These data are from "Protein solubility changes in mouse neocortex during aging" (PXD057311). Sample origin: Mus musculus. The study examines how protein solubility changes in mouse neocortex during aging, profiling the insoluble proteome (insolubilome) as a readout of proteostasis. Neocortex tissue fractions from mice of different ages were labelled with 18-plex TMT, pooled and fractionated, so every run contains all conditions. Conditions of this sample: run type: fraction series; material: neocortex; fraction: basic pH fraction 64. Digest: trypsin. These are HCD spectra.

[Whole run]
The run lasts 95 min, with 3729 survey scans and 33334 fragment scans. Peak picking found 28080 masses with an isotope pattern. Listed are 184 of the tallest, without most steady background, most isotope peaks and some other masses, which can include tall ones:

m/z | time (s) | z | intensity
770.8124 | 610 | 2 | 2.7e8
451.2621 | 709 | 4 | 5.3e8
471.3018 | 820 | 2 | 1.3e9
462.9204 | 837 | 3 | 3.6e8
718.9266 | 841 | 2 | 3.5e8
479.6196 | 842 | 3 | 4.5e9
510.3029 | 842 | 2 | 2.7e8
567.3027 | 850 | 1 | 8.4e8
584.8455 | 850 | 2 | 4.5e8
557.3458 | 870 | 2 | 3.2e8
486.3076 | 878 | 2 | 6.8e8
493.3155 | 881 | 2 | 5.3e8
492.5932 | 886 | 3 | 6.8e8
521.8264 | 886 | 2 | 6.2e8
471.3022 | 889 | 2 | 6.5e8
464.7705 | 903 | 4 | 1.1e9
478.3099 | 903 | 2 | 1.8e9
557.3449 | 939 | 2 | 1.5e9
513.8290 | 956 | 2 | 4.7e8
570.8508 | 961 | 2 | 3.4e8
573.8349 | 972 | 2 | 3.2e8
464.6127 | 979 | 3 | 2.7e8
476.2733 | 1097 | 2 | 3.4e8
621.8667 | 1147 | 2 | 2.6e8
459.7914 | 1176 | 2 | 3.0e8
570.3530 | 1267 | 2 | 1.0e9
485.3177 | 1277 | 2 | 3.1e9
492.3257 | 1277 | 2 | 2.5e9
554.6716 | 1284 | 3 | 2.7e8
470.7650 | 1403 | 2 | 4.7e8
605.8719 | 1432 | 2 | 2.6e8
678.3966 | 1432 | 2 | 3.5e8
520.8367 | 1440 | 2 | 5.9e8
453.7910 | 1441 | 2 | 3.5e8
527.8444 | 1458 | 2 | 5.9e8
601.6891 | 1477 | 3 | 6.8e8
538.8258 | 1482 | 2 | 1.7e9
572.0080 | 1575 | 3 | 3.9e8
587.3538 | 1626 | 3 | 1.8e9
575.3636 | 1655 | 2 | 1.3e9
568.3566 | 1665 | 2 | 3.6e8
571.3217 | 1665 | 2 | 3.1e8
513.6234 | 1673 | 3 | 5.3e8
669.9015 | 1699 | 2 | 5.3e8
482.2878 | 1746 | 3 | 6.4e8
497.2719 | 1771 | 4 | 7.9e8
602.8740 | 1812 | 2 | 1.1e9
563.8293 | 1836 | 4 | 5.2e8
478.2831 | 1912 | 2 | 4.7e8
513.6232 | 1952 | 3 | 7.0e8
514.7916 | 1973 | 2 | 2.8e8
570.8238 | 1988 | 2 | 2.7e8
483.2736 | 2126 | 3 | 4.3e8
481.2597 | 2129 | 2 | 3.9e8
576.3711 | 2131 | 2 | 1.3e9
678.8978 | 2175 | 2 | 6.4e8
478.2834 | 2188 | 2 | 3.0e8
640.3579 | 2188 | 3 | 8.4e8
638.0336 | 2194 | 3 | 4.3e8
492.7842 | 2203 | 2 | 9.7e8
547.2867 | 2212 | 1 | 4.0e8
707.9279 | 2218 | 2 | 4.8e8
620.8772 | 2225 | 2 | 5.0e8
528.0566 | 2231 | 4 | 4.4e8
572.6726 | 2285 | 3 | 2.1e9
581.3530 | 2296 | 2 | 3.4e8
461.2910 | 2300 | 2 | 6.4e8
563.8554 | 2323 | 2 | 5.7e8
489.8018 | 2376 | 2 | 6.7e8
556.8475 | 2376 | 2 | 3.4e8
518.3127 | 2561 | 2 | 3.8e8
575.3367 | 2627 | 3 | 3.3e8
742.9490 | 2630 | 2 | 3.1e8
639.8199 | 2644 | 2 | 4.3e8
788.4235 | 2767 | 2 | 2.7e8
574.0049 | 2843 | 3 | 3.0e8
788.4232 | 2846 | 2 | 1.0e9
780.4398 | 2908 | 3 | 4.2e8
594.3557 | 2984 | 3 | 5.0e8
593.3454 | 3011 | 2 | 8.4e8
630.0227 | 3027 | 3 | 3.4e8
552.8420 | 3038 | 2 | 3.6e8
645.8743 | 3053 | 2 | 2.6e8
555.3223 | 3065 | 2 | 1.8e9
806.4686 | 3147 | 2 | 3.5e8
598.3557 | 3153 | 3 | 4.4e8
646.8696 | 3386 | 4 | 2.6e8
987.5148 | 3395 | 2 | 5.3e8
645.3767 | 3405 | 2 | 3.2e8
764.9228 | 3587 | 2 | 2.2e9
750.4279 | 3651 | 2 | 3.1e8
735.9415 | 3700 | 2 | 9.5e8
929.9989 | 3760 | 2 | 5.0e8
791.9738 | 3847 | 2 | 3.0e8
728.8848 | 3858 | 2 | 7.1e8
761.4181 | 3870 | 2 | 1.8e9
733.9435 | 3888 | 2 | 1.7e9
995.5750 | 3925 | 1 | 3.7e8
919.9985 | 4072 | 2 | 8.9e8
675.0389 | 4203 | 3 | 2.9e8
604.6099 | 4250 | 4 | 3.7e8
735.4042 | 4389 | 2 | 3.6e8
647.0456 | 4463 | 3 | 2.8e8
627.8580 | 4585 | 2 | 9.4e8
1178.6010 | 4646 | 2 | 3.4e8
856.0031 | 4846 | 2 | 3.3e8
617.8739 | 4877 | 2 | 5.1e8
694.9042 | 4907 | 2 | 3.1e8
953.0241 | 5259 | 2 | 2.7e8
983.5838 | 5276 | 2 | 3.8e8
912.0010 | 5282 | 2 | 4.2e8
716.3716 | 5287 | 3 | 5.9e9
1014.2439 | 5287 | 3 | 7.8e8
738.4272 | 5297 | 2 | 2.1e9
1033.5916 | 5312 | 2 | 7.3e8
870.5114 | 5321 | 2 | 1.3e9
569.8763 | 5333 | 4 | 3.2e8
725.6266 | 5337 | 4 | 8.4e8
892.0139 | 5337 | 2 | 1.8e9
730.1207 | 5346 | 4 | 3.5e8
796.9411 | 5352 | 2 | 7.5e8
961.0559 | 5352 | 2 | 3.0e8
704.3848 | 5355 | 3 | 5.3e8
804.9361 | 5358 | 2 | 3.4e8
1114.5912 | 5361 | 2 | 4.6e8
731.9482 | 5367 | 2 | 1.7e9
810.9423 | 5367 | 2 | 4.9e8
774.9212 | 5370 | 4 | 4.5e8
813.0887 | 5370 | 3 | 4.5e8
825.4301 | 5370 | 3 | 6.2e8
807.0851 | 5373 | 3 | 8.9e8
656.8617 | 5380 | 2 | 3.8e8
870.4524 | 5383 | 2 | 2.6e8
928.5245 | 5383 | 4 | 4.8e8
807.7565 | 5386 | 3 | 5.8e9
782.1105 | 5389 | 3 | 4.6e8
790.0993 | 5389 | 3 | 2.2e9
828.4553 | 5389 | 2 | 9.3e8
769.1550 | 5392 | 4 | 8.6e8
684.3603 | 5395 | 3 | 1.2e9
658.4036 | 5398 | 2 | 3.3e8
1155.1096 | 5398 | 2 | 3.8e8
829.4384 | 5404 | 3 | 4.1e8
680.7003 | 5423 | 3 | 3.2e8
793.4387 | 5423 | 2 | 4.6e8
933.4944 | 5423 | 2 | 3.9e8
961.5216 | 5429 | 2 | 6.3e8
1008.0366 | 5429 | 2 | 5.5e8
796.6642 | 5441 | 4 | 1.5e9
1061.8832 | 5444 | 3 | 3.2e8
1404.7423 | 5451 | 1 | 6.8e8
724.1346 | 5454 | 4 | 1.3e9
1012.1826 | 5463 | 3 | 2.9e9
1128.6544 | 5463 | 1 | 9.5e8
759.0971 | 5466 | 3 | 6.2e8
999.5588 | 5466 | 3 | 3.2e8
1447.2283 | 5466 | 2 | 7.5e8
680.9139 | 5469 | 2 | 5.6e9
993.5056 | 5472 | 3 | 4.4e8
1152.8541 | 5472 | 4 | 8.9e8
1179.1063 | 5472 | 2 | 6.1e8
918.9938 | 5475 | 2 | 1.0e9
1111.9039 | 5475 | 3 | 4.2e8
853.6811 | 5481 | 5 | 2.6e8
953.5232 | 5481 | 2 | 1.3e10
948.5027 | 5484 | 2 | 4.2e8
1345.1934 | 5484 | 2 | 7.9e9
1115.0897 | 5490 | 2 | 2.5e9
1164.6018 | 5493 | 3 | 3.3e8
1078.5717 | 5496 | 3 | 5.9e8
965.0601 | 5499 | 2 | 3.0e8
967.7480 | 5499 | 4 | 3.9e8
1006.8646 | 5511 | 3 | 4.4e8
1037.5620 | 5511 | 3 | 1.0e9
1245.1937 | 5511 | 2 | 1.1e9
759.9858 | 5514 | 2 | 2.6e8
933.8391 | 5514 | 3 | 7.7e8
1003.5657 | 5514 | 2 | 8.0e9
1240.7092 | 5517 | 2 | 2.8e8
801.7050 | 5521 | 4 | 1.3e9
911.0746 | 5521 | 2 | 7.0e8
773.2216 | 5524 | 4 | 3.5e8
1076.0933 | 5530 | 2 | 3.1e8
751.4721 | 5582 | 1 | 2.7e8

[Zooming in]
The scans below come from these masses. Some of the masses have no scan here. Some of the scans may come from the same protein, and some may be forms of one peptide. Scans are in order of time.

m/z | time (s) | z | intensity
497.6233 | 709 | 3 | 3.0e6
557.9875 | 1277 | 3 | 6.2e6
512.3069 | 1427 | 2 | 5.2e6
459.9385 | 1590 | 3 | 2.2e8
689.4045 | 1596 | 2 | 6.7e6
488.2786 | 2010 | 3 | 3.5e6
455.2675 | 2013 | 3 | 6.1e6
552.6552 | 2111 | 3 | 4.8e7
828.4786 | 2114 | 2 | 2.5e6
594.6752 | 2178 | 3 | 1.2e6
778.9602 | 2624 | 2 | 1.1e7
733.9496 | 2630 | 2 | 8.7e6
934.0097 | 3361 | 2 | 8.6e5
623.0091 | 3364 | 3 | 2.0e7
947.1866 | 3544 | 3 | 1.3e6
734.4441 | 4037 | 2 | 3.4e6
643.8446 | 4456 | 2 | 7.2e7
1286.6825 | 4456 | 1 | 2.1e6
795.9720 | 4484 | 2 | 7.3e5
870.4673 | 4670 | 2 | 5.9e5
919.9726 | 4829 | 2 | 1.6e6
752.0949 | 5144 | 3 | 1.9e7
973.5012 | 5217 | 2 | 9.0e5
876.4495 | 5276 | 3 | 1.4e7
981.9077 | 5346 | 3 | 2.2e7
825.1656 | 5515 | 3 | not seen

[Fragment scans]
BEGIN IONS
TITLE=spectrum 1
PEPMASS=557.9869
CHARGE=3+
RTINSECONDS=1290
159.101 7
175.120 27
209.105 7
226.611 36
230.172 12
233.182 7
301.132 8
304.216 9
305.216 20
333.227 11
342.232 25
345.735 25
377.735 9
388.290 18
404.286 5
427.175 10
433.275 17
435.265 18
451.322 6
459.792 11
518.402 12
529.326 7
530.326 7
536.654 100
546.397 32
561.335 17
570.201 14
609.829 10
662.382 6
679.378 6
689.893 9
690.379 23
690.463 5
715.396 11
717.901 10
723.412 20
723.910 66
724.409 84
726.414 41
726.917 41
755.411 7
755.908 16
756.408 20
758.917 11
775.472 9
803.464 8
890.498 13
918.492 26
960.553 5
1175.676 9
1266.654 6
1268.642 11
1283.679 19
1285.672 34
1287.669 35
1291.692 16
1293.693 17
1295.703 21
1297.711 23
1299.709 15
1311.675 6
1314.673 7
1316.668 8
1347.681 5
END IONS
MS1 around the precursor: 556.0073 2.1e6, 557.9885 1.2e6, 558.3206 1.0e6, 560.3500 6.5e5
Putative peptide: [+304.2071]-QQEIDM[+15.9949]K[+304.2071]R
Certainty: very likely, 90%
Also possible: none close
Protein: Unconventional myosin-VI (Myo6, Q64331)
Assignments: 175.120 (y1+), 304.216 (y2++), 377.735 (y3++), 433.275 (b1+), 561.335 (b2+), 690.379 (b3+), 803.464 (b4+), 918.492 (b5+), 690.463 (y3-CH4SO+), 345.735 (y3-CH4SO++), 1175.676 (y7-CH4SO+), 662.382 (a3+), 775.472 (a4+), 890.498 (a5+), 536.654 (p-CH4SO+++), 305.216 (tag ion)

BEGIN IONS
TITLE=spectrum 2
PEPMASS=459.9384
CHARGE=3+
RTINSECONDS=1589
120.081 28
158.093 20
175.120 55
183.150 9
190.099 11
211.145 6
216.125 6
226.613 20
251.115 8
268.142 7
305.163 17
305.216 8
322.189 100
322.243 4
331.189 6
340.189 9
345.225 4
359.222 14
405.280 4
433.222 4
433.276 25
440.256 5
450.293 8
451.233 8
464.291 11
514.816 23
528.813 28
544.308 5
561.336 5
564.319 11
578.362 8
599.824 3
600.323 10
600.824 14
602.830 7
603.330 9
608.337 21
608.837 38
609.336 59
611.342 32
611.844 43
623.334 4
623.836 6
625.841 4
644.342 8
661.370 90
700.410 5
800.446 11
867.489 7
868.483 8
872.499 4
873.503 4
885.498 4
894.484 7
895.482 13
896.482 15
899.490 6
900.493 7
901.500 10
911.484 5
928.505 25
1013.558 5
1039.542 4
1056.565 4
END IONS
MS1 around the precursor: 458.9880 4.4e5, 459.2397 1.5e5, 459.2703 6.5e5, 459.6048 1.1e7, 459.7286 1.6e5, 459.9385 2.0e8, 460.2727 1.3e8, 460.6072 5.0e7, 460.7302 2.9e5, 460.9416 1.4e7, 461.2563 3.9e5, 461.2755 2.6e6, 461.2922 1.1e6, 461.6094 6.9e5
Putative peptide: [+304.2071]-QQRPLEFR
Certainty: near certain, 99%
Also possible: none close
Protein: Myeloid leukemia factor 2 (Mlf2, Q99KX1)
Assignments: 175.120 (y1+), 322.189 (y2+), 451.233 (y3+), 564.319 (y4+), 661.370 (y5+), 331.189 (y5++), 433.276 (b1+), 561.336 (b2+), 359.222 (b3++), 464.291 (b5++), 528.813 (b6++), 158.093 (y1-NH3+), 305.163 (y2-NH3+), 433.222 (y3-H2O+), 644.342 (y5-NH3+), 800.446 (y6-NH3+), 928.505 (y7-NH3+), 544.308 (b2-NH3+), 700.410 (b3-NH3+), 405.280 (a1+), 183.150 (internal-PL-CO), 211.145 (internal-PL), 340.189 (internal-PLE), 120.081 (imm(F)), 305.216 (tag ion)

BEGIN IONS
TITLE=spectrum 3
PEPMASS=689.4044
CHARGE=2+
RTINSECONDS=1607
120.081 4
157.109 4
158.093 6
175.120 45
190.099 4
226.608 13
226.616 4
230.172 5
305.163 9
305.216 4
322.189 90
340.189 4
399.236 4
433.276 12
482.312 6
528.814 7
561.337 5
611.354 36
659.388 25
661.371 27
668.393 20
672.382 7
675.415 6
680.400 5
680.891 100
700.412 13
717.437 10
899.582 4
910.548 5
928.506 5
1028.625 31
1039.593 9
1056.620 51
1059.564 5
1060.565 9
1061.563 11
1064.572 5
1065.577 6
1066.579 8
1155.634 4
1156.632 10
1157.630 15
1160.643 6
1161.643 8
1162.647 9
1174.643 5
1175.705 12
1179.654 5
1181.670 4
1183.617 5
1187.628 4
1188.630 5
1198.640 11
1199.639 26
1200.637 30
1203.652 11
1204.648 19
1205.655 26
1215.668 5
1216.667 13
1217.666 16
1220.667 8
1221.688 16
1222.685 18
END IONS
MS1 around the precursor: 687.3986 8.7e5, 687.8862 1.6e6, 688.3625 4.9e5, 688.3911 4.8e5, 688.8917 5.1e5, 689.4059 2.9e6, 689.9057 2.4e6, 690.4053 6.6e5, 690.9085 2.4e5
The same neutral mass as scan 2, in a different charge state and at about the same time. The peaks in common include that scan's b1+, b2+, b6++, y1+, y2+ and y5+.
Putative peptide: [+304.2071]-QQRPLEFR
Certainty: near certain, 99%
Also possible: none close
Protein: Myeloid leukemia factor 2 (Mlf2, Q99KX1)
Assignments: 175.120 (y1+), 322.189 (y2+), 661.371 (y5+), 433.276 (b1+), 561.337 (b2+), 717.437 (b3+), 1056.620 (b6+), 528.814 (b6++), 157.109 (y1-H2O+), 158.093 (y1-NH3+), 305.163 (y2-NH3+), 928.506 (y7-NH3+), 700.412 (b3-NH3+), 399.236 (b4-NH3++), 910.548 (b5-NH3+), 1039.593 (b6-NH3+), 1028.625 (a6+), 680.400 (p-H2O++), 680.891 (p-NH3++), 340.189 (internal-PLE), 120.081 (imm(F)), 305.216 (tag ion)

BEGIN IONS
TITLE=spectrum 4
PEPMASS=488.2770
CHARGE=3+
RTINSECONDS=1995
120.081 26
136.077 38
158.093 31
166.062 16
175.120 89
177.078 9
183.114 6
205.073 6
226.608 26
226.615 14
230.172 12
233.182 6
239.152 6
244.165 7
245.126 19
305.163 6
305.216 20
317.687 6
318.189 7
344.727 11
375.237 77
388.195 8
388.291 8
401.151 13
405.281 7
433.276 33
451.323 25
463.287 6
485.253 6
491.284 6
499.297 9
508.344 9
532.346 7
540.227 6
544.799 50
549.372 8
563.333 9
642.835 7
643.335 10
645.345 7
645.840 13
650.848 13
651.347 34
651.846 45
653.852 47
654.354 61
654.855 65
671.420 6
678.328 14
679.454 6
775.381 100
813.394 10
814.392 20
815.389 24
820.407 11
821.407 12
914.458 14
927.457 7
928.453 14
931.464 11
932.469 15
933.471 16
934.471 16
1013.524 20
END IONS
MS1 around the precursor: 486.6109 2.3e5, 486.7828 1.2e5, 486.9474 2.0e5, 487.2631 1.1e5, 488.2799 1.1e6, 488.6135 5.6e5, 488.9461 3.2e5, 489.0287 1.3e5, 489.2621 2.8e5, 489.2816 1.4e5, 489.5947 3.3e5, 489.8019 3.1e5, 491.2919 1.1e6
Putative peptide: [+304.2071]-QVRPGMDLSR
Certainty: near certain, 99%
Also possible: none close
Protein: Oxysterol-binding protein-related protein 8 (Osbpl8, B9EJ86)
Assignments: 175.120 (y1+), 375.237 (y3+), 678.328 (y6+), 775.381 (y7+), 388.195 (y7++), 433.276 (b1+), 532.346 (b2+), 344.727 (b3++), 544.799 (b7++), 158.093 (y1-NH3+), 245.126 (y2-NH3+), 914.458 (y8-NH3+), 1013.524 (y9-NH3+), 671.420 (b3-NH3+), 405.281 (a1+), 401.151 (internal-PGMD), 305.216 (tag ion)

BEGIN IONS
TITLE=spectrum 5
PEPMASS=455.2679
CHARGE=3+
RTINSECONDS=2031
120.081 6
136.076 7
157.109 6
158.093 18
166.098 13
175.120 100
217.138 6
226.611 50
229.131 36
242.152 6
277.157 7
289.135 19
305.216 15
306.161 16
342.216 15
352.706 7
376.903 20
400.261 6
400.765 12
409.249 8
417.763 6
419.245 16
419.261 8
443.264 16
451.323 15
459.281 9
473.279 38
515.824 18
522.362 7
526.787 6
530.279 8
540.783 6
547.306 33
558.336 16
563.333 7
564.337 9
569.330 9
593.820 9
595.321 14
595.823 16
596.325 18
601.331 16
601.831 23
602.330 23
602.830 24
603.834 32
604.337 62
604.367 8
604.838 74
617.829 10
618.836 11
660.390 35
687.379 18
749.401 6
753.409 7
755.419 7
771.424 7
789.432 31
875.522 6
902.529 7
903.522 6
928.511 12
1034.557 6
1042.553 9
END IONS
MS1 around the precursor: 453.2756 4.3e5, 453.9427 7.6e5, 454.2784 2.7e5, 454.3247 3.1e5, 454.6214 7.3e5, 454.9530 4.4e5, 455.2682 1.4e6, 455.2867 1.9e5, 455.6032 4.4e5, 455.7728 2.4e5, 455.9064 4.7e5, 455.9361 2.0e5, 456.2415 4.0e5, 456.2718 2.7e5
Putative peptide: [+304.2071]-NRELQIMR
Certainty: near certain, 99%
Also possible: none close
Protein: Glycogen synthase kinase-3 beta (Gsk3b, Q9WV60) (or a close relative)
Assignments: 175.120 (y1+), 306.161 (y2+), 419.245 (y3+), 547.306 (y4+), 660.390 (y5+), 789.432 (y6+), 419.261 (b1+), 352.706 (b3++), 409.249 (b4++), 473.279 (b5++), 157.109 (y1-H2O+), 158.093 (y1-NH3+), 289.135 (y2-NH3+), 530.279 (y4-NH3+), 771.424 (y6-H2O+), 558.336 (b2-NH3+), 687.379 (b3-NH3+), 305.216 (tag ion)

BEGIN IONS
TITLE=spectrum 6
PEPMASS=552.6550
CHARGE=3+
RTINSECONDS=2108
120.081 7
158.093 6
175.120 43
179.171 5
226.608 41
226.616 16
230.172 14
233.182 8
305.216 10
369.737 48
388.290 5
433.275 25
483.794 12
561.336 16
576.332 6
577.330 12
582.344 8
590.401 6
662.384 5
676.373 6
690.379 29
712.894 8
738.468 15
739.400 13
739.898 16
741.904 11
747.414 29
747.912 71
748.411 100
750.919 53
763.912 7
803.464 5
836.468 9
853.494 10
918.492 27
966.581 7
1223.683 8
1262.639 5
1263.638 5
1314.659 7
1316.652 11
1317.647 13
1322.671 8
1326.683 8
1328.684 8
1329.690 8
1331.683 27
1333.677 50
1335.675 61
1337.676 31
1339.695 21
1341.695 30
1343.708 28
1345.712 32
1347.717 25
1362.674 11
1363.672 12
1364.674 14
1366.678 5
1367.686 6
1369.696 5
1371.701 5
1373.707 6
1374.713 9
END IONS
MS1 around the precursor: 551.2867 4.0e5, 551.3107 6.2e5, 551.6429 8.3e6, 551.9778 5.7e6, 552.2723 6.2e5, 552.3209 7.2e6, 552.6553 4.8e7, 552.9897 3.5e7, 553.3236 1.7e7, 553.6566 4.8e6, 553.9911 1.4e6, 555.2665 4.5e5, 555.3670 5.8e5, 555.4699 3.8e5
Relative to scan 1, the neutral mass is about 16.00 Da lighter. Recurring here: scan 1's b1+, b2+, b3+, b4+, b5+ and y1+. Moved by the same mass, divided by the ion's charge: scan 1's y3++ to 369.737.
Putative peptide: [+304.2071]-QQEIDMK[+304.2071]R
Certainty: near certain, 99%
Also possible: none close
Protein: Unconventional myosin-VI (Myo6, Q64331)
Assignments: 175.120 (y1+), 738.468 (y3+), 369.737 (y3++), 853.494 (y4+), 966.581 (y5+), 483.794 (y5++), 1223.683 (y7+), 433.275 (b1+), 561.336 (b2+), 690.379 (b3+), 803.464 (b4+), 918.492 (b5+), 158.093 (y1-NH3+), 590.401 (y2-NH3+), 836.468 (y4-NH3+), 662.384 (a3+), 305.216 (tag ion)

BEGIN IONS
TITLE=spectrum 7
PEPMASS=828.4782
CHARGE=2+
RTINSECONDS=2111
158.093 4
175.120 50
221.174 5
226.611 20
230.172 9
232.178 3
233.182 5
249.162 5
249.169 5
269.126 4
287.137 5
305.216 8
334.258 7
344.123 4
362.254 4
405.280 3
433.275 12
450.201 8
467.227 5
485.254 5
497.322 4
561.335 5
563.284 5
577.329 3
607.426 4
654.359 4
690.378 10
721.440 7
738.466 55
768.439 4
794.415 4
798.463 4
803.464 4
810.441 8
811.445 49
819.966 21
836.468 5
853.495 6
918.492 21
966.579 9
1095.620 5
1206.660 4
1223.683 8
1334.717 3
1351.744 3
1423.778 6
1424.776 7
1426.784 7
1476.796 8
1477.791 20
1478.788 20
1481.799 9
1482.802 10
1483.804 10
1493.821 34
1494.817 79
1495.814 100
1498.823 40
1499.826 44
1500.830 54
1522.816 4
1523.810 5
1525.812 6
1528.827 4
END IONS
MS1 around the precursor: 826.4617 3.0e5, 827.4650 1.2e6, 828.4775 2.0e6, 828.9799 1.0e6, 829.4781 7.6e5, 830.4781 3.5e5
The same neutral mass as scan 6, at another charge and at about the same time. Shared peaks include scan 6's b3+, b4+, b5+, y1+, y3+, y4+, y5+ and y7+.
Putative peptide: [+304.2071]-QQEIDMK[+304.2071]R
Certainty: near certain, 99%
Also possible: none close
Protein: Unconventional myosin-VI (Myo6, Q64331)
Assignments: 175.120 (y1+), 607.426 (y2+), 738.466 (y3+), 853.495 (y4+), 966.579 (y5+), 1095.620 (y6+), 1223.683 (y7+), 433.275 (b1+), 561.335 (b2+), 690.378 (b3+), 803.464 (b4+), 918.492 (b5+), 158.093 (y1-NH3+), 721.440 (y3-NH3+), 836.468 (y4-NH3+), 1206.660 (y7-NH3+), 405.280 (a1+), 819.966 (p-NH3++), 305.216 (tag ion)

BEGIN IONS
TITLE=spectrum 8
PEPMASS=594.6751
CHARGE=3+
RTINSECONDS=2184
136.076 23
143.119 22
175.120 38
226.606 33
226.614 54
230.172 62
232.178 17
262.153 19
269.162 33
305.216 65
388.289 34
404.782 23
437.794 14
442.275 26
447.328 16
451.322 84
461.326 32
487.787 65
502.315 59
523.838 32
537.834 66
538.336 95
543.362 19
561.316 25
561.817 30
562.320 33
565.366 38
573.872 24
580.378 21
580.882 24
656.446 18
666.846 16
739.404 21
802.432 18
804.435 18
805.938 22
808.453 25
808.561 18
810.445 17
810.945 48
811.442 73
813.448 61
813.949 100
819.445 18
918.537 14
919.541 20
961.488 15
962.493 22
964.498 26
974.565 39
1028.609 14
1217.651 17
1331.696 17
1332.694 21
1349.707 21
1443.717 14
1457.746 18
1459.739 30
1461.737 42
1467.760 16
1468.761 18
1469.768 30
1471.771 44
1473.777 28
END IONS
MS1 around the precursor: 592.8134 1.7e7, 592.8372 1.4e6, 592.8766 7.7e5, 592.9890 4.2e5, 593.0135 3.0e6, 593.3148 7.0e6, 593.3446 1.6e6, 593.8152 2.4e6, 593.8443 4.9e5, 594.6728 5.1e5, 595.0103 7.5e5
Putative peptide: [+304.2071]-VRIEGDNENK[+304.2071]
Certainty: very likely, 90%
Also possible: none close
Protein: RNA-binding protein FXR1 (Fxr1, Q61584)
Assignments: 451.322 (y1+), 565.366 (y2+), 808.453 (y4+), 974.565 (b6+), 487.787 (b6++), 1217.651 (b8+), 1331.696 (b9+), 962.493 (y6-H2O+), 543.362 (b2-NH3+), 656.446 (b3-NH3+), 305.216 (tag ion), 1332.694 (b9+ 13C)

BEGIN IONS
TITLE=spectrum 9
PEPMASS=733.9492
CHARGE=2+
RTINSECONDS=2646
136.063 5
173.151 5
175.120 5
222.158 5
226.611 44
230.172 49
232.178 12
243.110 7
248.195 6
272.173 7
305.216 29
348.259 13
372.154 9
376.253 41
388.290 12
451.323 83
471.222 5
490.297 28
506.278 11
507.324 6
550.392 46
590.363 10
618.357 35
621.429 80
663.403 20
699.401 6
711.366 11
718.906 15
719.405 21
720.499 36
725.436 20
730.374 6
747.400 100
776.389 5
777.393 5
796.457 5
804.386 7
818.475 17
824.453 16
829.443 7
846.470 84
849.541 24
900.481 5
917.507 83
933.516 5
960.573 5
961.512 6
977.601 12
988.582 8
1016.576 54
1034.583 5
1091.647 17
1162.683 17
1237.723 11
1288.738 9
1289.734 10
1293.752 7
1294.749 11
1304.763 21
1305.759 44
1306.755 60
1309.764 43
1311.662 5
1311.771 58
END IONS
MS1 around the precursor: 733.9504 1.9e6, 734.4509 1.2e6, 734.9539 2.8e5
Putative peptide: [+304.2071]-ANQEVAVK[+304.2071]
Certainty: near certain, 99%
Also possible: none close
Protein: Serine/threonine-protein kinase PRP4 homolog (Prp4k, Q61136)
Assignments: 451.323 (y1+), 550.392 (y2+), 621.429 (y3+), 720.499 (y4+), 849.541 (y5+), 977.601 (y6+), 1091.647 (y7+), 376.253 (b1+), 490.297 (b2+), 618.357 (b3+), 747.400 (b4+), 846.470 (b5+), 917.507 (b6+), 1016.576 (b7+), 960.573 (y6-NH3+), 730.374 (b4-NH3+), 829.443 (b5-NH3+), 900.481 (b6-NH3+), 348.259 (a1+), 590.363 (a3+), 719.405 (a4+), 818.475 (a5+), 988.582 (a7+), 725.436 (p-NH3++), 243.110 (internal-NQ), 372.154 (internal-NQE), 471.222 (internal-NQEV), 305.216 (tag ion)

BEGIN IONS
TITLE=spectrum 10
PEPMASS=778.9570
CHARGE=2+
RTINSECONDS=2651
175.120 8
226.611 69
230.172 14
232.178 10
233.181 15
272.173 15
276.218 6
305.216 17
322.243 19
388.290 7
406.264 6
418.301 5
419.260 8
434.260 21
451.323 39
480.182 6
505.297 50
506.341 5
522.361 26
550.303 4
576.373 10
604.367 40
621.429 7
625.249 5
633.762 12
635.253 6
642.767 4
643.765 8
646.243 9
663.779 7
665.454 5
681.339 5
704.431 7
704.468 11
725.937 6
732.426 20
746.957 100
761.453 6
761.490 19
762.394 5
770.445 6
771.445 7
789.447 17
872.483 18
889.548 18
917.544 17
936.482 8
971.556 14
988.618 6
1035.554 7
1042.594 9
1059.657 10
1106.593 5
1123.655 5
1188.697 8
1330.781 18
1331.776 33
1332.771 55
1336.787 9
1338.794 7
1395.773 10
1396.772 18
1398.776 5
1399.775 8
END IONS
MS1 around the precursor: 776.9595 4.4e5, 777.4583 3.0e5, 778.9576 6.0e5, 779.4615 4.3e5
Putative peptide: [+304.2071]-EAVQGM[+15.9949]VAK[+304.2071]
Certainty: near certain, 99%
Also possible: none close
Protein: Voltage-dependent calcium channel subunit alpha-2/delta-2 (Cacna2d2, Q6PHS9)
Assignments: 451.323 (y1+), 522.361 (y2+), 621.429 (y3+), 1123.655 (y8+), 434.260 (b1+), 505.297 (b2+), 604.367 (b3+), 732.426 (b4+), 789.447 (b5+), 936.482 (b6+), 1035.554 (b7+), 1106.593 (b8+), 704.468 (y4-CH4SO+), 761.490 (y5-CH4SO+), 889.548 (y6-CH4SO+), 988.618 (y7-CH4SO+), 1059.657 (y8-CH4SO+), 771.445 (b5-H2O+), 872.483 (b6-CH4SO+), 971.556 (b7-CH4SO+), 1042.594 (b8-CH4SO+), 406.264 (a1+), 576.373 (a3+), 704.431 (a4+), 761.453 (a5+), 746.957 (p-CH4SO++), 770.445 (p-NH3++), 305.216 (tag ion)

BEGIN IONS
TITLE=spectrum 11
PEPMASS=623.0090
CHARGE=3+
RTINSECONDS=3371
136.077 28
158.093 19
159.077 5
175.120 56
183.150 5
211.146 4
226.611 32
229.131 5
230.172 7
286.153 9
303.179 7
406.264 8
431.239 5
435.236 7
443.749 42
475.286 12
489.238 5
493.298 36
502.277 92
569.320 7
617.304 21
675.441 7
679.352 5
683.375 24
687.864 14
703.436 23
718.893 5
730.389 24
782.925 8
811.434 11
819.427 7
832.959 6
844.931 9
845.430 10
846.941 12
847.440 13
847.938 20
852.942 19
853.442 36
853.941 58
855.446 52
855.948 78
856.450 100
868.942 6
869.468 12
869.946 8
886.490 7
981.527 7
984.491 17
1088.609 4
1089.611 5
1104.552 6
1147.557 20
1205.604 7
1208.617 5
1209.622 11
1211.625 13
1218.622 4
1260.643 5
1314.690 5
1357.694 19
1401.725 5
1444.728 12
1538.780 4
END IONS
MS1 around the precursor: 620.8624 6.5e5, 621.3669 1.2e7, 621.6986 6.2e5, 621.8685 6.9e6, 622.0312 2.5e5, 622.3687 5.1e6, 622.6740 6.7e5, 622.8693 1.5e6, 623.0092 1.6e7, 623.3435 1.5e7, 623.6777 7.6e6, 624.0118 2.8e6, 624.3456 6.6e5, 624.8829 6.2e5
Putative peptide: [+304.2071]-TSPLYDRLDAQGAR
Certainty: near certain, 99%
Also possible: none close
Protein: Pyruvate dehydrogenase phosphatase regulatory subunit, mitochondrial (Pdpr, Q7TSQ8)
Assignments: 175.120 (y1+), 303.179 (y3+), 431.239 (y4+), 502.277 (y5+), 617.304 (y6+), 730.389 (y7+), 886.490 (y8+), 443.749 (y8++), 687.864 (y12++), 406.264 (b1+), 493.298 (b2+), 703.436 (b4+), 981.527 (b6+), 569.320 (b7++), 683.375 (b9++), 718.893 (b10++), 782.925 (b11++), 811.434 (b12++), 158.093 (y1-NH3+), 229.131 (y2-NH3+), 286.153 (y3-NH3+), 869.468 (y8-NH3+), 435.236 (y8-NH3++), 984.491 (y9-NH3+), 1147.557 (y10-NH3+), 1260.643 (y11-NH3+), 1357.694 (y12-NH3+), 679.352 (y12-NH3++), 1444.728 (y13-NH3+), 475.286 (b2-H2O+), 675.441 (a4+), 183.150 (internal-PL-CO), 211.146 (internal-PL), 489.238 (internal-PLYD), 136.077 (imm(Y))

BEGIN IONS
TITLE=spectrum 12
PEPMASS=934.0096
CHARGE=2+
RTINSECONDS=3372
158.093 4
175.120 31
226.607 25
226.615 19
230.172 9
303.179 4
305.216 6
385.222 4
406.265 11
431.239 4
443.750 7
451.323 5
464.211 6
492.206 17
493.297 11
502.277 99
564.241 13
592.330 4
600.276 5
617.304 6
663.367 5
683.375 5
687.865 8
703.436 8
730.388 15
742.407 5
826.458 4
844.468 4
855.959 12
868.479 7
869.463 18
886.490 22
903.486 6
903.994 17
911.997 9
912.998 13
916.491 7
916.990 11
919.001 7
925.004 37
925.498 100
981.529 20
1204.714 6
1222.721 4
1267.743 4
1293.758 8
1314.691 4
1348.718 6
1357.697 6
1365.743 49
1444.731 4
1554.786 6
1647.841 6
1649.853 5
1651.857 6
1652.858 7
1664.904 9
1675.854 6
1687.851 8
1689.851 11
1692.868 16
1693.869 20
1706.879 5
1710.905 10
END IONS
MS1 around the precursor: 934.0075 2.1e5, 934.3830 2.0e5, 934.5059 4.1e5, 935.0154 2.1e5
The same neutral mass as scan 11, at another charge and at about the same time. Shared peaks include that scan's y3+, y4+, y5+, y6+, y7+, y8+, y8++ and y12++.
Putative peptide: [+304.2071]-TSPLYDRLDAQGAR
Certainty: near certain, 99%
Also possible: none close
Protein: Pyruvate dehydrogenase phosphatase regulatory subunit, mitochondrial (Pdpr, Q7TSQ8)
Assignments: 175.120 (y1+), 303.179 (y3+), 431.239 (y4+), 502.277 (y5+), 617.304 (y6+), 730.388 (y7+), 886.490 (y8+), 443.750 (y8++), 687.865 (y12++), 406.265 (b1+), 493.297 (b2+), 703.436 (b4+), 981.529 (b6+), 1365.743 (b9+), 683.375 (b9++), 158.093 (y1-NH3+), 600.276 (y6-NH3+), 868.479 (y8-H2O+), 869.463 (y8-NH3+), 1357.697 (y12-NH3+), 1444.731 (y13-NH3+), 1348.718 (b9-NH3+), 925.004 (p-H2O++), 925.498 (p-NH3++), 385.222 (internal-DRL), 305.216 (tag ion)

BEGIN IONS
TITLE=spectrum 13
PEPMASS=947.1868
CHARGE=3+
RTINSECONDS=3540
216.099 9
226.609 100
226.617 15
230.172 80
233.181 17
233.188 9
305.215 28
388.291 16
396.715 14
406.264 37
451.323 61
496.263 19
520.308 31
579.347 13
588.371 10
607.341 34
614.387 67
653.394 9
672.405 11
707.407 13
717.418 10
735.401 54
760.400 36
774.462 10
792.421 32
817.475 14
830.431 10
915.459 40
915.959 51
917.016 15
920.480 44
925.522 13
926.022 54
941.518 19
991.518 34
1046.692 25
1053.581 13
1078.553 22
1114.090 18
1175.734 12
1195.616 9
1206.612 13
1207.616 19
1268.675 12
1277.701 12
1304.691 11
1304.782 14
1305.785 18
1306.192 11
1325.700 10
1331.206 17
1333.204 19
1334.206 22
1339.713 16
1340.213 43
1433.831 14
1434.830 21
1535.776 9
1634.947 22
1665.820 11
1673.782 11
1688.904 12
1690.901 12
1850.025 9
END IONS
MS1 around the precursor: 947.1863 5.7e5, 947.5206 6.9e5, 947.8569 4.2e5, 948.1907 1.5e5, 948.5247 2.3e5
Putative peptide: [+304.2071]-TNSQGQASQSLEEEK[+304.2071]YK[+304.2071]
Certainty: near certain, 99%
Also possible: none close
Protein: Abscission/NoCut checkpoint regulator (Zfyve19, Q9DAZ9)
Assignments: 451.323 (y1+), 614.387 (y2+), 1046.692 (y3+), 1175.734 (y4+), 588.371 (y4++), 1304.782 (y5+), 1433.831 (y6+), 717.418 (y6++), 817.475 (y8++), 406.264 (b1+), 520.308 (b2+), 607.341 (b3+), 735.401 (b4+), 792.421 (b5+), 920.480 (b6+), 991.518 (b7+), 1078.553 (b8+), 1206.612 (b9+), 1535.776 (b12+), 579.347 (a3+), 707.407 (a4+), 941.518 (p-NH3+++), 305.215 (tag ion), 1207.616 (b9+ 13C), 1305.785 (y5+ 13C), 1434.830 (y6+ 13C)

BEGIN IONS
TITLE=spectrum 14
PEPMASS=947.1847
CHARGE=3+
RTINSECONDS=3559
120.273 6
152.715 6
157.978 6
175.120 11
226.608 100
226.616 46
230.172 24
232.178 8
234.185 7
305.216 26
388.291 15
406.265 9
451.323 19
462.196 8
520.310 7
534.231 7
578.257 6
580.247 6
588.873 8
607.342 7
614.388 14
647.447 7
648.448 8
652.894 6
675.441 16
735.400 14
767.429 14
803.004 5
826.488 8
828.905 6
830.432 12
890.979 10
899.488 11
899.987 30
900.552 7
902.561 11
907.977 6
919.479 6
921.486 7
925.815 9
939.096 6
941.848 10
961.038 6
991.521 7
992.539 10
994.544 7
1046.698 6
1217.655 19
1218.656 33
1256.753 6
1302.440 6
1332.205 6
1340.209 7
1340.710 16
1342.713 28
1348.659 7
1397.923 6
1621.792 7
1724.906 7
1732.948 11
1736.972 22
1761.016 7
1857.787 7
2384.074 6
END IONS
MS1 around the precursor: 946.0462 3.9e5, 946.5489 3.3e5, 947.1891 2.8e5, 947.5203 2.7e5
The same precursor as scan 13 and at about the same time. Shared peaks include scan 13's b1+, b2+, b3+, b4+, b7+, y1+, y2+ and y3+.
Putative peptide: [+304.2071]-TNSQGQASQSLEEEK[+304.2071]YK[+304.2071]
Certainty: very likely, 90%
Also possible: none close
Protein: Abscission/NoCut checkpoint regulator (Zfyve19, Q9DAZ9)
Assignments: 451.323 (y1+), 614.388 (y2+), 1046.698 (y3+), 652.894 (y5++), 1217.655 (y16++), 406.265 (b1+), 520.310 (b2+), 607.342 (b3+), 735.400 (b4+), 991.521 (b7+), 305.216 (tag ion)

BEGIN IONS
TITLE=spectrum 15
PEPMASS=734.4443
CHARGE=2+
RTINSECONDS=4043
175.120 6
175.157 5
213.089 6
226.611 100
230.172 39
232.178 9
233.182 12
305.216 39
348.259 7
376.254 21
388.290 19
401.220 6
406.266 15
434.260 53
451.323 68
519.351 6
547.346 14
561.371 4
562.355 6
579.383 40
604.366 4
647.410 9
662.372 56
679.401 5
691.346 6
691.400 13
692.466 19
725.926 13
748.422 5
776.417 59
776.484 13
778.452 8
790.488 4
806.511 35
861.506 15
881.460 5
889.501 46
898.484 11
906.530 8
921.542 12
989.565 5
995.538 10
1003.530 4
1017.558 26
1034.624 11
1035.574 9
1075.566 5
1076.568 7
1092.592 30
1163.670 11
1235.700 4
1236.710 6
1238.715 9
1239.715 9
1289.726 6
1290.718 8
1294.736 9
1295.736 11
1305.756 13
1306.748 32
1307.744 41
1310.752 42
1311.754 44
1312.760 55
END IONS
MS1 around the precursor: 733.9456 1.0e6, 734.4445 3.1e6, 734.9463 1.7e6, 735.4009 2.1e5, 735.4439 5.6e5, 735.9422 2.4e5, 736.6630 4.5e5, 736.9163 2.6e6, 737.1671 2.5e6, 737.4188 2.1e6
Putative peptide: [+304.2071]-ELDNLQK[+304.2071]
Certainty: near certain, 99%
Also possible: none close
Protein: Leucine-rich repeat-containing protein 40 (Lrrc40, Q9CRC8)
Assignments: 451.323 (y1+), 579.383 (y2+), 692.466 (y3+), 806.511 (y4+), 921.542 (y5+), 1034.624 (y6+), 434.260 (b1+), 547.346 (b2+), 662.372 (b3+), 776.417 (b4+), 889.501 (b5+), 1017.558 (b6+), 561.371 (y2-H2O+), 562.355 (y2-NH3+), 406.266 (a1+), 519.351 (a2+), 748.422 (a4+), 861.506 (a5+), 989.565 (a6+), 725.926 (p-NH3++), 305.216 (tag ion)

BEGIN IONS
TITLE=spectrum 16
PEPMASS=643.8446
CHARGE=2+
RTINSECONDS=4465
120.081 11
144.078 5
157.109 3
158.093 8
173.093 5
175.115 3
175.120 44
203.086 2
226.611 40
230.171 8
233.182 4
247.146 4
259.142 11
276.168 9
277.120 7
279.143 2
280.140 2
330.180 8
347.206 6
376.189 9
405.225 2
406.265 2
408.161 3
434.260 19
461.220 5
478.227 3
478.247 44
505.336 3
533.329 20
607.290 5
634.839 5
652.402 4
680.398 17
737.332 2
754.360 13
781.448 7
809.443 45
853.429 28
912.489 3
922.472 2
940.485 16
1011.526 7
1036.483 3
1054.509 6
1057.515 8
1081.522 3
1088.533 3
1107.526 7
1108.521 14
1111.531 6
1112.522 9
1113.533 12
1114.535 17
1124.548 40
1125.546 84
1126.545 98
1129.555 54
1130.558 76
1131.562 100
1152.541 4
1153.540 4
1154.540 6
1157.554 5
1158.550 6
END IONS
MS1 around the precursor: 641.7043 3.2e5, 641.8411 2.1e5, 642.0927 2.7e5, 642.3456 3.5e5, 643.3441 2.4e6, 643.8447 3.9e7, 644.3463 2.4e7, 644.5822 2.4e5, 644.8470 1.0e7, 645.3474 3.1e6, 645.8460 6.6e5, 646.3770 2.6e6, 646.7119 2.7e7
Putative peptide: [+304.2071]-EVFEMATR
Certainty: near certain, 99%
Also possible: none close
Protein: Transforming protein RhoA (Rhoa, Q9QUI0) (or a close relative)
Assignments: 175.120 (y1+), 276.168 (y2+), 347.206 (y3+), 478.247 (y4+), 607.290 (y5+), 754.360 (y6+), 853.429 (y7+), 434.260 (b1+), 533.329 (b2+), 680.398 (b3+), 809.443 (b4+), 940.485 (b5+), 1011.526 (b6+), 157.109 (y1-H2O+), 158.093 (y1-NH3+), 259.142 (y2-NH3+), 330.180 (y3-NH3+), 461.220 (y4-NH3+), 737.332 (y6-NH3+), 922.472 (b5-H2O+), 406.265 (a1+), 505.336 (a2+), 652.402 (a3+), 781.448 (a4+), 912.489 (a5+), 634.839 (p-H2O++), 376.189 (internal-VFE), 408.161 (internal-FEM), 120.081 (imm(F))

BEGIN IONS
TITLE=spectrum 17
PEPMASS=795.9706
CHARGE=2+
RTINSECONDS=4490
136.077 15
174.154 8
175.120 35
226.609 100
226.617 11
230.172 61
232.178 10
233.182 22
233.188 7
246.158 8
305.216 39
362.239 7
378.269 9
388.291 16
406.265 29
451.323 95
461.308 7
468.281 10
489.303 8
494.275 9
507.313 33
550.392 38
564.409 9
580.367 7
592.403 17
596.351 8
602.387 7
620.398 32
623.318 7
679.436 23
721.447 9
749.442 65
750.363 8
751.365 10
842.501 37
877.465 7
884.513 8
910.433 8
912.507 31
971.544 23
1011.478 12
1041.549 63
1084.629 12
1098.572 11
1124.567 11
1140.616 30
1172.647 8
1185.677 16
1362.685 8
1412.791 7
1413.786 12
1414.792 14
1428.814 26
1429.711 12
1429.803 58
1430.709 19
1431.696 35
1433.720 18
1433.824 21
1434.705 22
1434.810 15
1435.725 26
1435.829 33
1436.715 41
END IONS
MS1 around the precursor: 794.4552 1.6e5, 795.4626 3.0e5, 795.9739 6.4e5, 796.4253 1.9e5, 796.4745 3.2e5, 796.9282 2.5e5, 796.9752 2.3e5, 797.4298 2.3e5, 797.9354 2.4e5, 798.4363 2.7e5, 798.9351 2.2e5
Putative peptide: [+304.2071]-TTIEYEVK[+304.2071]
Certainty: near certain, 99%
Also possible: none close
Protein: Platelet endothelial cell adhesion molecule (Pecam1, Q08481)
Assignments: 451.323 (y1+), 550.392 (y2+), 679.436 (y3+), 842.501 (y4+), 971.544 (y5+), 1084.629 (y6+), 1185.677 (y7+), 406.265 (b1+), 507.313 (b2+), 620.398 (b3+), 749.442 (b4+), 912.507 (b5+), 1041.549 (b6+), 1140.616 (b7+), 489.303 (b2-H2O+), 602.387 (b3-H2O+), 378.269 (a1+), 592.403 (a3+), 721.447 (a4+), 884.513 (a5+), 136.077 (imm(Y)), 305.216 (tag ion)
Probable co-eluting peptide: [+304.2071]-YLTGTEEVYGR, 2+, precursor 796.42. Ions: 175.120 (y1+), 494.275 (y4+), 623.318 (y5+), 910.433 (y8+), 1011.478 (y9+), 1098.572 (b7+), 1124.567 (y10+)

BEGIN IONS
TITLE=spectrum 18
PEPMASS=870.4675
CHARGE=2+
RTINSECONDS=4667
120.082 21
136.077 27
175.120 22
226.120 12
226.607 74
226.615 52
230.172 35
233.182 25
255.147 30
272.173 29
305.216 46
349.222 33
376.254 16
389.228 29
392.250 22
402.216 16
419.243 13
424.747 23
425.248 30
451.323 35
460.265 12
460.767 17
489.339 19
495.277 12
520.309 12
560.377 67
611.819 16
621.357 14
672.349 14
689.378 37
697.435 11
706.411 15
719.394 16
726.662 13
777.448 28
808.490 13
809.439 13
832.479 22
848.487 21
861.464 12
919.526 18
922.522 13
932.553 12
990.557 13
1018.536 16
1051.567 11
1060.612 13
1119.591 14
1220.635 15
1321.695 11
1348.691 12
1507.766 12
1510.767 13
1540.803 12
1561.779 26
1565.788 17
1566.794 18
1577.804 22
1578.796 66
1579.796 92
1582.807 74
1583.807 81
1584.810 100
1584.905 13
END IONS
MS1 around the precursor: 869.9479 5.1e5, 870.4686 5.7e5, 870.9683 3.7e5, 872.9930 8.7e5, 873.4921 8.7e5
Putative peptide: [+304.2071]-SQTTSLENGVFPR
Certainty: very likely, 90%
Also possible: none close
Protein: Folliculin-interacting protein 1 (Fnip1, Q68FD7)
Assignments: 175.120 (y1+), 272.173 (y2+), 419.243 (y3+), 689.378 (y6+), 1018.536 (y9+), 1119.591 (y10+), 1220.635 (y11+), 1348.691 (y12+), 392.250 (b1+), 520.309 (b2+), 621.357 (b3+), 809.439 (b5+), 922.522 (b6+), 1051.567 (b7+), 1321.695 (b10+), 255.147 (y2-NH3+), 402.216 (y3-NH3+), 672.349 (y6-NH3+), 861.464 (p-H2O++), 120.082 (imm(F)), 305.216 (tag ion)

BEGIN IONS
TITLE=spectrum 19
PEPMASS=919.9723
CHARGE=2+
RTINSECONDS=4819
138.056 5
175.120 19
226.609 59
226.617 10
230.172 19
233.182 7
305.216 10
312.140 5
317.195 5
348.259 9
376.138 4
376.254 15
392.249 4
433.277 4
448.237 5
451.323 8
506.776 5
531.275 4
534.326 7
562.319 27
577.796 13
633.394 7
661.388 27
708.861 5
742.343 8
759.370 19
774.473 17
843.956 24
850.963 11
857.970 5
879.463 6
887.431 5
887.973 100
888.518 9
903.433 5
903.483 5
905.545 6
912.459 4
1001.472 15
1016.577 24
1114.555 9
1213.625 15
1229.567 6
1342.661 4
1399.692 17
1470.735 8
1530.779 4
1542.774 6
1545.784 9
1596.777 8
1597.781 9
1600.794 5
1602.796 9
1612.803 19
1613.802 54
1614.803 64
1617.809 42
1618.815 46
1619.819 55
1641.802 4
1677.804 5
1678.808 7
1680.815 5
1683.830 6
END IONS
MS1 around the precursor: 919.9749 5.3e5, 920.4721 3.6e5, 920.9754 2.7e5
Putative peptide: [+304.2071]-AGEVINQPM[+15.9949]MMAAR
Certainty: toss-up, 55%
Also possible: [+304.2071]-AGEVINQPMM[+15.9949]MAAR [toss-up, 40%]
The doubt is over which residue is modified.
Protein: Vinculin (Vcl, Q64727)
Assignments (top candidate): 175.120 (y1+), 317.195 (y3+), 448.237 (y4+), 376.254 (b1+), 433.277 (b2+), 562.319 (b3+), 661.388 (b4+), 774.473 (b5+), 888.518 (b6+), 1016.577 (b7+), 759.370 (y7-CH4SO+), 887.431 (y8-CH4SO+), 1001.472 (y9-CH4SO+), 1114.555 (y10-CH4SO+), 1213.625 (y11-CH4SO+), 1342.661 (y12-CH4SO+), 1399.692 (y13-CH4SO+), 348.259 (a1+), 534.326 (a3+), 633.394 (a4+), 887.973 (p-CH4SO++), 305.216 (tag ion)

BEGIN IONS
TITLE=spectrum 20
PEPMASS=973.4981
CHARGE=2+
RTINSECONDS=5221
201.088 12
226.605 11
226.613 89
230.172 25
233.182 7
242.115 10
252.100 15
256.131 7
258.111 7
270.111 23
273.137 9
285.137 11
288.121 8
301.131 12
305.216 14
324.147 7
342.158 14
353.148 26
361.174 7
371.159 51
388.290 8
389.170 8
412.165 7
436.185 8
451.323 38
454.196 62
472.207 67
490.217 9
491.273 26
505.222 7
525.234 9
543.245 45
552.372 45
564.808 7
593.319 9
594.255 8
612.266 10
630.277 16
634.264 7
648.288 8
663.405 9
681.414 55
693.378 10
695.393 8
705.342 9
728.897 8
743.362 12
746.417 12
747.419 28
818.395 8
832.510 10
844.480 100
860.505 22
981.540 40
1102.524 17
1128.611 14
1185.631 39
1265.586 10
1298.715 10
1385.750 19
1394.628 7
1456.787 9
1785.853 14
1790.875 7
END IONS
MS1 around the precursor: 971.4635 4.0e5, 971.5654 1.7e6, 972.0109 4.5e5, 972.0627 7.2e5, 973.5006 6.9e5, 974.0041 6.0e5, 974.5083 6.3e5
Putative peptide: [+42.0106]-ASSTTASLGFHYETK[+304.2071]
Certainty: near certain, 99%
Also possible: none close
Protein: Bcl-2-like protein 13 (Bcl2l13, P59017)
Assignments: 451.323 (y1+), 552.372 (y2+), 681.414 (y3+), 844.480 (y4+), 981.540 (y5+), 1128.611 (y6+), 1185.631 (y7+), 593.319 (y7++), 1298.715 (y8+), 1385.750 (y9+), 693.378 (y9++), 1456.787 (y10+), 728.897 (y10++), 201.088 (b2+), 288.121 (b3+), 389.170 (b4+), 490.217 (b5+), 648.288 (b7+), 818.395 (b9+), 1102.524 (b11+), 1265.586 (b12+), 1394.628 (b13+), 663.405 (y3-H2O+), 270.111 (b3-H2O+), 371.159 (b4-H2O+), 472.207 (b5-H2O+), 543.245 (b6-H2O+), 630.277 (b7-H2O+), 743.362 (b8-H2O+), 361.174 (a4+), 273.137 (internal-HY-CO), 285.137 (internal-FH), 301.131 (internal-HY), 342.158 (internal-GFH), 505.222 (internal-GFHY), 305.216 (tag ion)

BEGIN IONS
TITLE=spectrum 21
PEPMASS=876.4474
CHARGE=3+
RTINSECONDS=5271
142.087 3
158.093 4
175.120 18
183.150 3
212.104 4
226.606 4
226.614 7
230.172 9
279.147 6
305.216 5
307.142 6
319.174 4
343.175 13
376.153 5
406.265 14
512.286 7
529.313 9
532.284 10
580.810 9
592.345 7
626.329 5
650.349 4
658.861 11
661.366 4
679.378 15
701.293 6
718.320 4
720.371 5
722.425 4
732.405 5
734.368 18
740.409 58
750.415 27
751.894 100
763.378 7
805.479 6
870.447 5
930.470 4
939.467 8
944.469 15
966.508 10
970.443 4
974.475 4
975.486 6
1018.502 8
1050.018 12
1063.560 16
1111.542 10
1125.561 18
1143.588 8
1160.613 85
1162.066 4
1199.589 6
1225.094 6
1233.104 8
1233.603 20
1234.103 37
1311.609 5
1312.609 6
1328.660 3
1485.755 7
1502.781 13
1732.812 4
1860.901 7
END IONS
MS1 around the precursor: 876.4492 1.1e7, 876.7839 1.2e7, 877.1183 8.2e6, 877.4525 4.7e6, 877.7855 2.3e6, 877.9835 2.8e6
Putative peptide: [+304.2071]-TWSAPYDGERPPPEPNPLGSR
Certainty: near certain, 99%
Also possible: none close
Protein: FHF complex subunit HOOK-interacting protein 1B (Fhip1b, Q3U2I3)
Assignments: 175.120 (y1+), 319.174 (y3+), 529.313 (y5+), 740.409 (y7+), 966.508 (y9+), 1063.560 (y10+), 532.284 (y10++), 1160.613 (y11+), 580.810 (y11++), 658.861 (y12++), 1502.781 (y14+), 751.894 (y14++), 939.467 (y17++), 1018.502 (y19++), 1111.542 (y20++), 406.265 (b1+), 592.345 (b2+), 679.378 (b3+), 750.415 (b4+), 1125.561 (b7+), 734.368 (b10++), 944.469 (b14++), 1050.018 (b16++), 158.093 (y1-NH3+), 512.286 (y5-NH3+), 626.329 (y6-NH3+), 1143.588 (y11-NH3+), 650.349 (y12-NH3++), 1485.755 (y14-NH3+), 1860.901 (y17-NH3+), 930.470 (y17-H2O++), 661.366 (b3-H2O+), 732.405 (b4-H2O+), 722.425 (a4+), 870.447 (p-H2O+++), 212.104 (internal-PN), 343.175 (internal-GER), 376.153 (internal-PYD), 718.320 (internal-PYDGER), 305.216 (tag ion)

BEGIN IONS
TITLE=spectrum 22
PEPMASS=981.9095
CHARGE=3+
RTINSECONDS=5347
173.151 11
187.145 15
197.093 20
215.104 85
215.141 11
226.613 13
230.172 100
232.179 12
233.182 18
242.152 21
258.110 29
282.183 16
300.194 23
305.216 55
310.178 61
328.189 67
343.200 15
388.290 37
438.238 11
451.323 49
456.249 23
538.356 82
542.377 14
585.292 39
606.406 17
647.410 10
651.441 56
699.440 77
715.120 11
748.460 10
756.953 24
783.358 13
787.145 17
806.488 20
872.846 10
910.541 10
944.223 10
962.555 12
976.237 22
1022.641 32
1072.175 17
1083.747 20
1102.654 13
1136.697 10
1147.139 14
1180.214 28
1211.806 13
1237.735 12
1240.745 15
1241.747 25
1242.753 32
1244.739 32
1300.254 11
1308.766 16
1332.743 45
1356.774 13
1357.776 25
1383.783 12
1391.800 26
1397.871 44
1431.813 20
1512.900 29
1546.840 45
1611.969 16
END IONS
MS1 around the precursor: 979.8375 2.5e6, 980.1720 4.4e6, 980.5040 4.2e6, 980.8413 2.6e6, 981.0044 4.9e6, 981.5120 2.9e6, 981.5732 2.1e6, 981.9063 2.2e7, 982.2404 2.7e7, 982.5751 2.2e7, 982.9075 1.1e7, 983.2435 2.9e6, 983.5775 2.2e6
Putative peptide: [+42.0106]-ATLQESEVK[+304.2071]VDGEQK[+304.2071]LSK[+304.2071]
Certainty: near certain, 99%
Also possible: none close
Protein: Lysine--tRNA ligase (Kars1, Q99MN1)
Assignments: 451.323 (y1+), 538.356 (y2+), 651.441 (y3+), 1083.747 (y4+), 542.377 (y4++), 1211.806 (y5+), 606.406 (y5++), 1397.871 (y7+), 699.440 (y7++), 1512.900 (y8+), 756.953 (y8++), 1611.969 (y9+), 806.488 (y9++), 1022.641 (y10++), 1072.175 (y11++), 1136.697 (y12++), 1180.214 (y13++), 1244.739 (y14++), 1308.766 (y15++), 872.846 (y15+++), 910.541 (y16+++), 944.223 (y17+++), 215.104 (b2+), 328.189 (b3+), 456.249 (b4+), 585.292 (b5+), 1332.743 (b9+), 1431.813 (b10+), 1546.840 (b11+), 1147.139 (b15++), 1300.254 (y15-NH3++), 197.093 (b2-H2O+), 310.178 (b3-H2O+), 438.238 (b4-H2O+), 783.358 (b7-H2O+), 300.194 (a3+), 976.237 (p-NH3+++), 187.145 (internal-TL-CO), 215.141 (internal-TL), 242.152 (internal-LQ), 258.110 (internal-QE), 343.200 (internal-TLQ), 647.410 (internal-K[+304.2071]VD), 748.460 (internal-SEVK[+304.2071]), 305.216 (tag ion)

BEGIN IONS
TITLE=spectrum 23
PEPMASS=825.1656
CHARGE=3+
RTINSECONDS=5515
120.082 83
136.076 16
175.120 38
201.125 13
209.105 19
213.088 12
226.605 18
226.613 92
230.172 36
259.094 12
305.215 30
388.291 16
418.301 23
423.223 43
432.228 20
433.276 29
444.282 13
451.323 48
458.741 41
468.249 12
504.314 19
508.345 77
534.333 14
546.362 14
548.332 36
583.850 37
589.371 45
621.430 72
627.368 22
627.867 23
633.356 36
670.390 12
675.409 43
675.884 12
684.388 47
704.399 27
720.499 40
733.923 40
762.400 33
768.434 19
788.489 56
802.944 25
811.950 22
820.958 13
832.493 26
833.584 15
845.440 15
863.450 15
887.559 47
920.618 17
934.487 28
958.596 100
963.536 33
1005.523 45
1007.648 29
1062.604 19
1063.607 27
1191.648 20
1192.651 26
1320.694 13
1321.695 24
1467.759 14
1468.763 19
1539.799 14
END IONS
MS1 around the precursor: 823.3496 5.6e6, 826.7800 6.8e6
Putative peptide: [+304.2071]-LQEIVAHASNVSSLVLGK[+304.2071]
Certainty: near certain, 99%
Also possible: none close
Protein: Katanin p80 WD40 repeat-containing subunit B1 (Katnb1, Q8BG40)
Assignments: 451.323 (y1+), 508.345 (y2+), 621.430 (y3+), 720.499 (y4+), 833.584 (y5+), 920.618 (y6+), 1007.648 (y7+), 418.301 (b1+), 546.362 (b2+), 675.409 (b3+), 788.489 (b4+), 887.559 (b5+), 958.596 (b6+), 548.332 (b7++), 583.850 (b8++), 627.368 (b9++), 684.388 (b10++), 733.923 (b11++), 820.958 (b13++), 768.434 (b12-H2O++), 811.950 (b13-H2O++), 201.125 (internal-SL), 209.105 (internal-AH), 305.215 (tag ion), 627.867 (b9++ 13C)

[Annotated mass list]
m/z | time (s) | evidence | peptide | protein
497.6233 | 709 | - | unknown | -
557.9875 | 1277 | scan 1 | [+304.2071]-QQEIDM[+15.9949]K[+304.2071]R | Myo6
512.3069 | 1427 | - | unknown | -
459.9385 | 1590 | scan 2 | [+304.2071]-QQRPLEFR | Mlf2
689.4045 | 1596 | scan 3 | [+304.2071]-QQRPLEFR | Mlf2
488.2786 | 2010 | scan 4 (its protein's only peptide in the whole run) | [+304.2071]-QVRPGMDLSR | Osbpl8 (rests on one peptide)
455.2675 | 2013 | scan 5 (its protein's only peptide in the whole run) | [+304.2071]-NRELQIMR | Gsk3b (or a close relative) (rests on one peptide)
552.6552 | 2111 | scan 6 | [+304.2071]-QQEIDMK[+304.2071]R | Myo6
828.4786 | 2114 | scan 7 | [+304.2071]-QQEIDMK[+304.2071]R | Myo6
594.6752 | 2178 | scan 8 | [+304.2071]-VRIEGDNENK[+304.2071] | Fxr1
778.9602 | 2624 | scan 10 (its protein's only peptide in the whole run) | [+304.2071]-EAVQGM[+15.9949]VAK[+304.2071] | Cacna2d2 (rests on one peptide)
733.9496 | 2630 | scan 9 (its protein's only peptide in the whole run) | [+304.2071]-ANQEVAVK[+304.2071] | Prp4k (rests on one peptide)
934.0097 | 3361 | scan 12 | [+304.2071]-TSPLYDRLDAQGAR | Pdpr
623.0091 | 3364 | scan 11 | [+304.2071]-TSPLYDRLDAQGAR | Pdpr
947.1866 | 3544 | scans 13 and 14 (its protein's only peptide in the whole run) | [+304.2071]-TNSQGQASQSLEEEK[+304.2071]YK[+304.2071] | Zfyve19 (rests on one peptide)
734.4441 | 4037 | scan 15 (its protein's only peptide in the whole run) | [+304.2071]-ELDNLQK[+304.2071] | Lrrc40 (rests on one peptide)
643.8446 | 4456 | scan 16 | [+304.2071]-EVFEMATR | Rhoa (or a close relative)
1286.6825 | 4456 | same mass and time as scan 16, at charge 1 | [+304.2071]-EVFEMATR | Rhoa (or a close relative)
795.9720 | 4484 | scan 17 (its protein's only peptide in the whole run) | [+304.2071]-TTIEYEVK[+304.2071] | Pecam1 (rests on one peptide)
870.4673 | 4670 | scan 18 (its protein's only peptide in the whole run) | [+304.2071]-SQTTSLENGVFPR | Fnip1 (rests on one peptide)
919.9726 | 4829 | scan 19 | [+304.2071]-AGEVINQPM[+15.9949]MMAAR (site uncertain) | Vcl
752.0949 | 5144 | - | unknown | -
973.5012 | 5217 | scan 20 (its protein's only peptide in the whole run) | [+42.0106]-ASSTTASLGFHYETK[+304.2071] | Bcl2l13 (rests on one peptide)
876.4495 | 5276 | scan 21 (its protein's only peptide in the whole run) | [+304.2071]-TWSAPYDGERPPPEPNPLGSR | Fhip1b (rests on one peptide)
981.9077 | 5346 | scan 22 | [+42.0106]-ATLQESEVK[+304.2071]VDGEQK[+304.2071]LSK[+304.2071] | Kars1
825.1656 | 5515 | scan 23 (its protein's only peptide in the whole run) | [+304.2071]-LQEIVAHASNVSSLVLGK[+304.2071] | Katnb1 (rests on one peptide)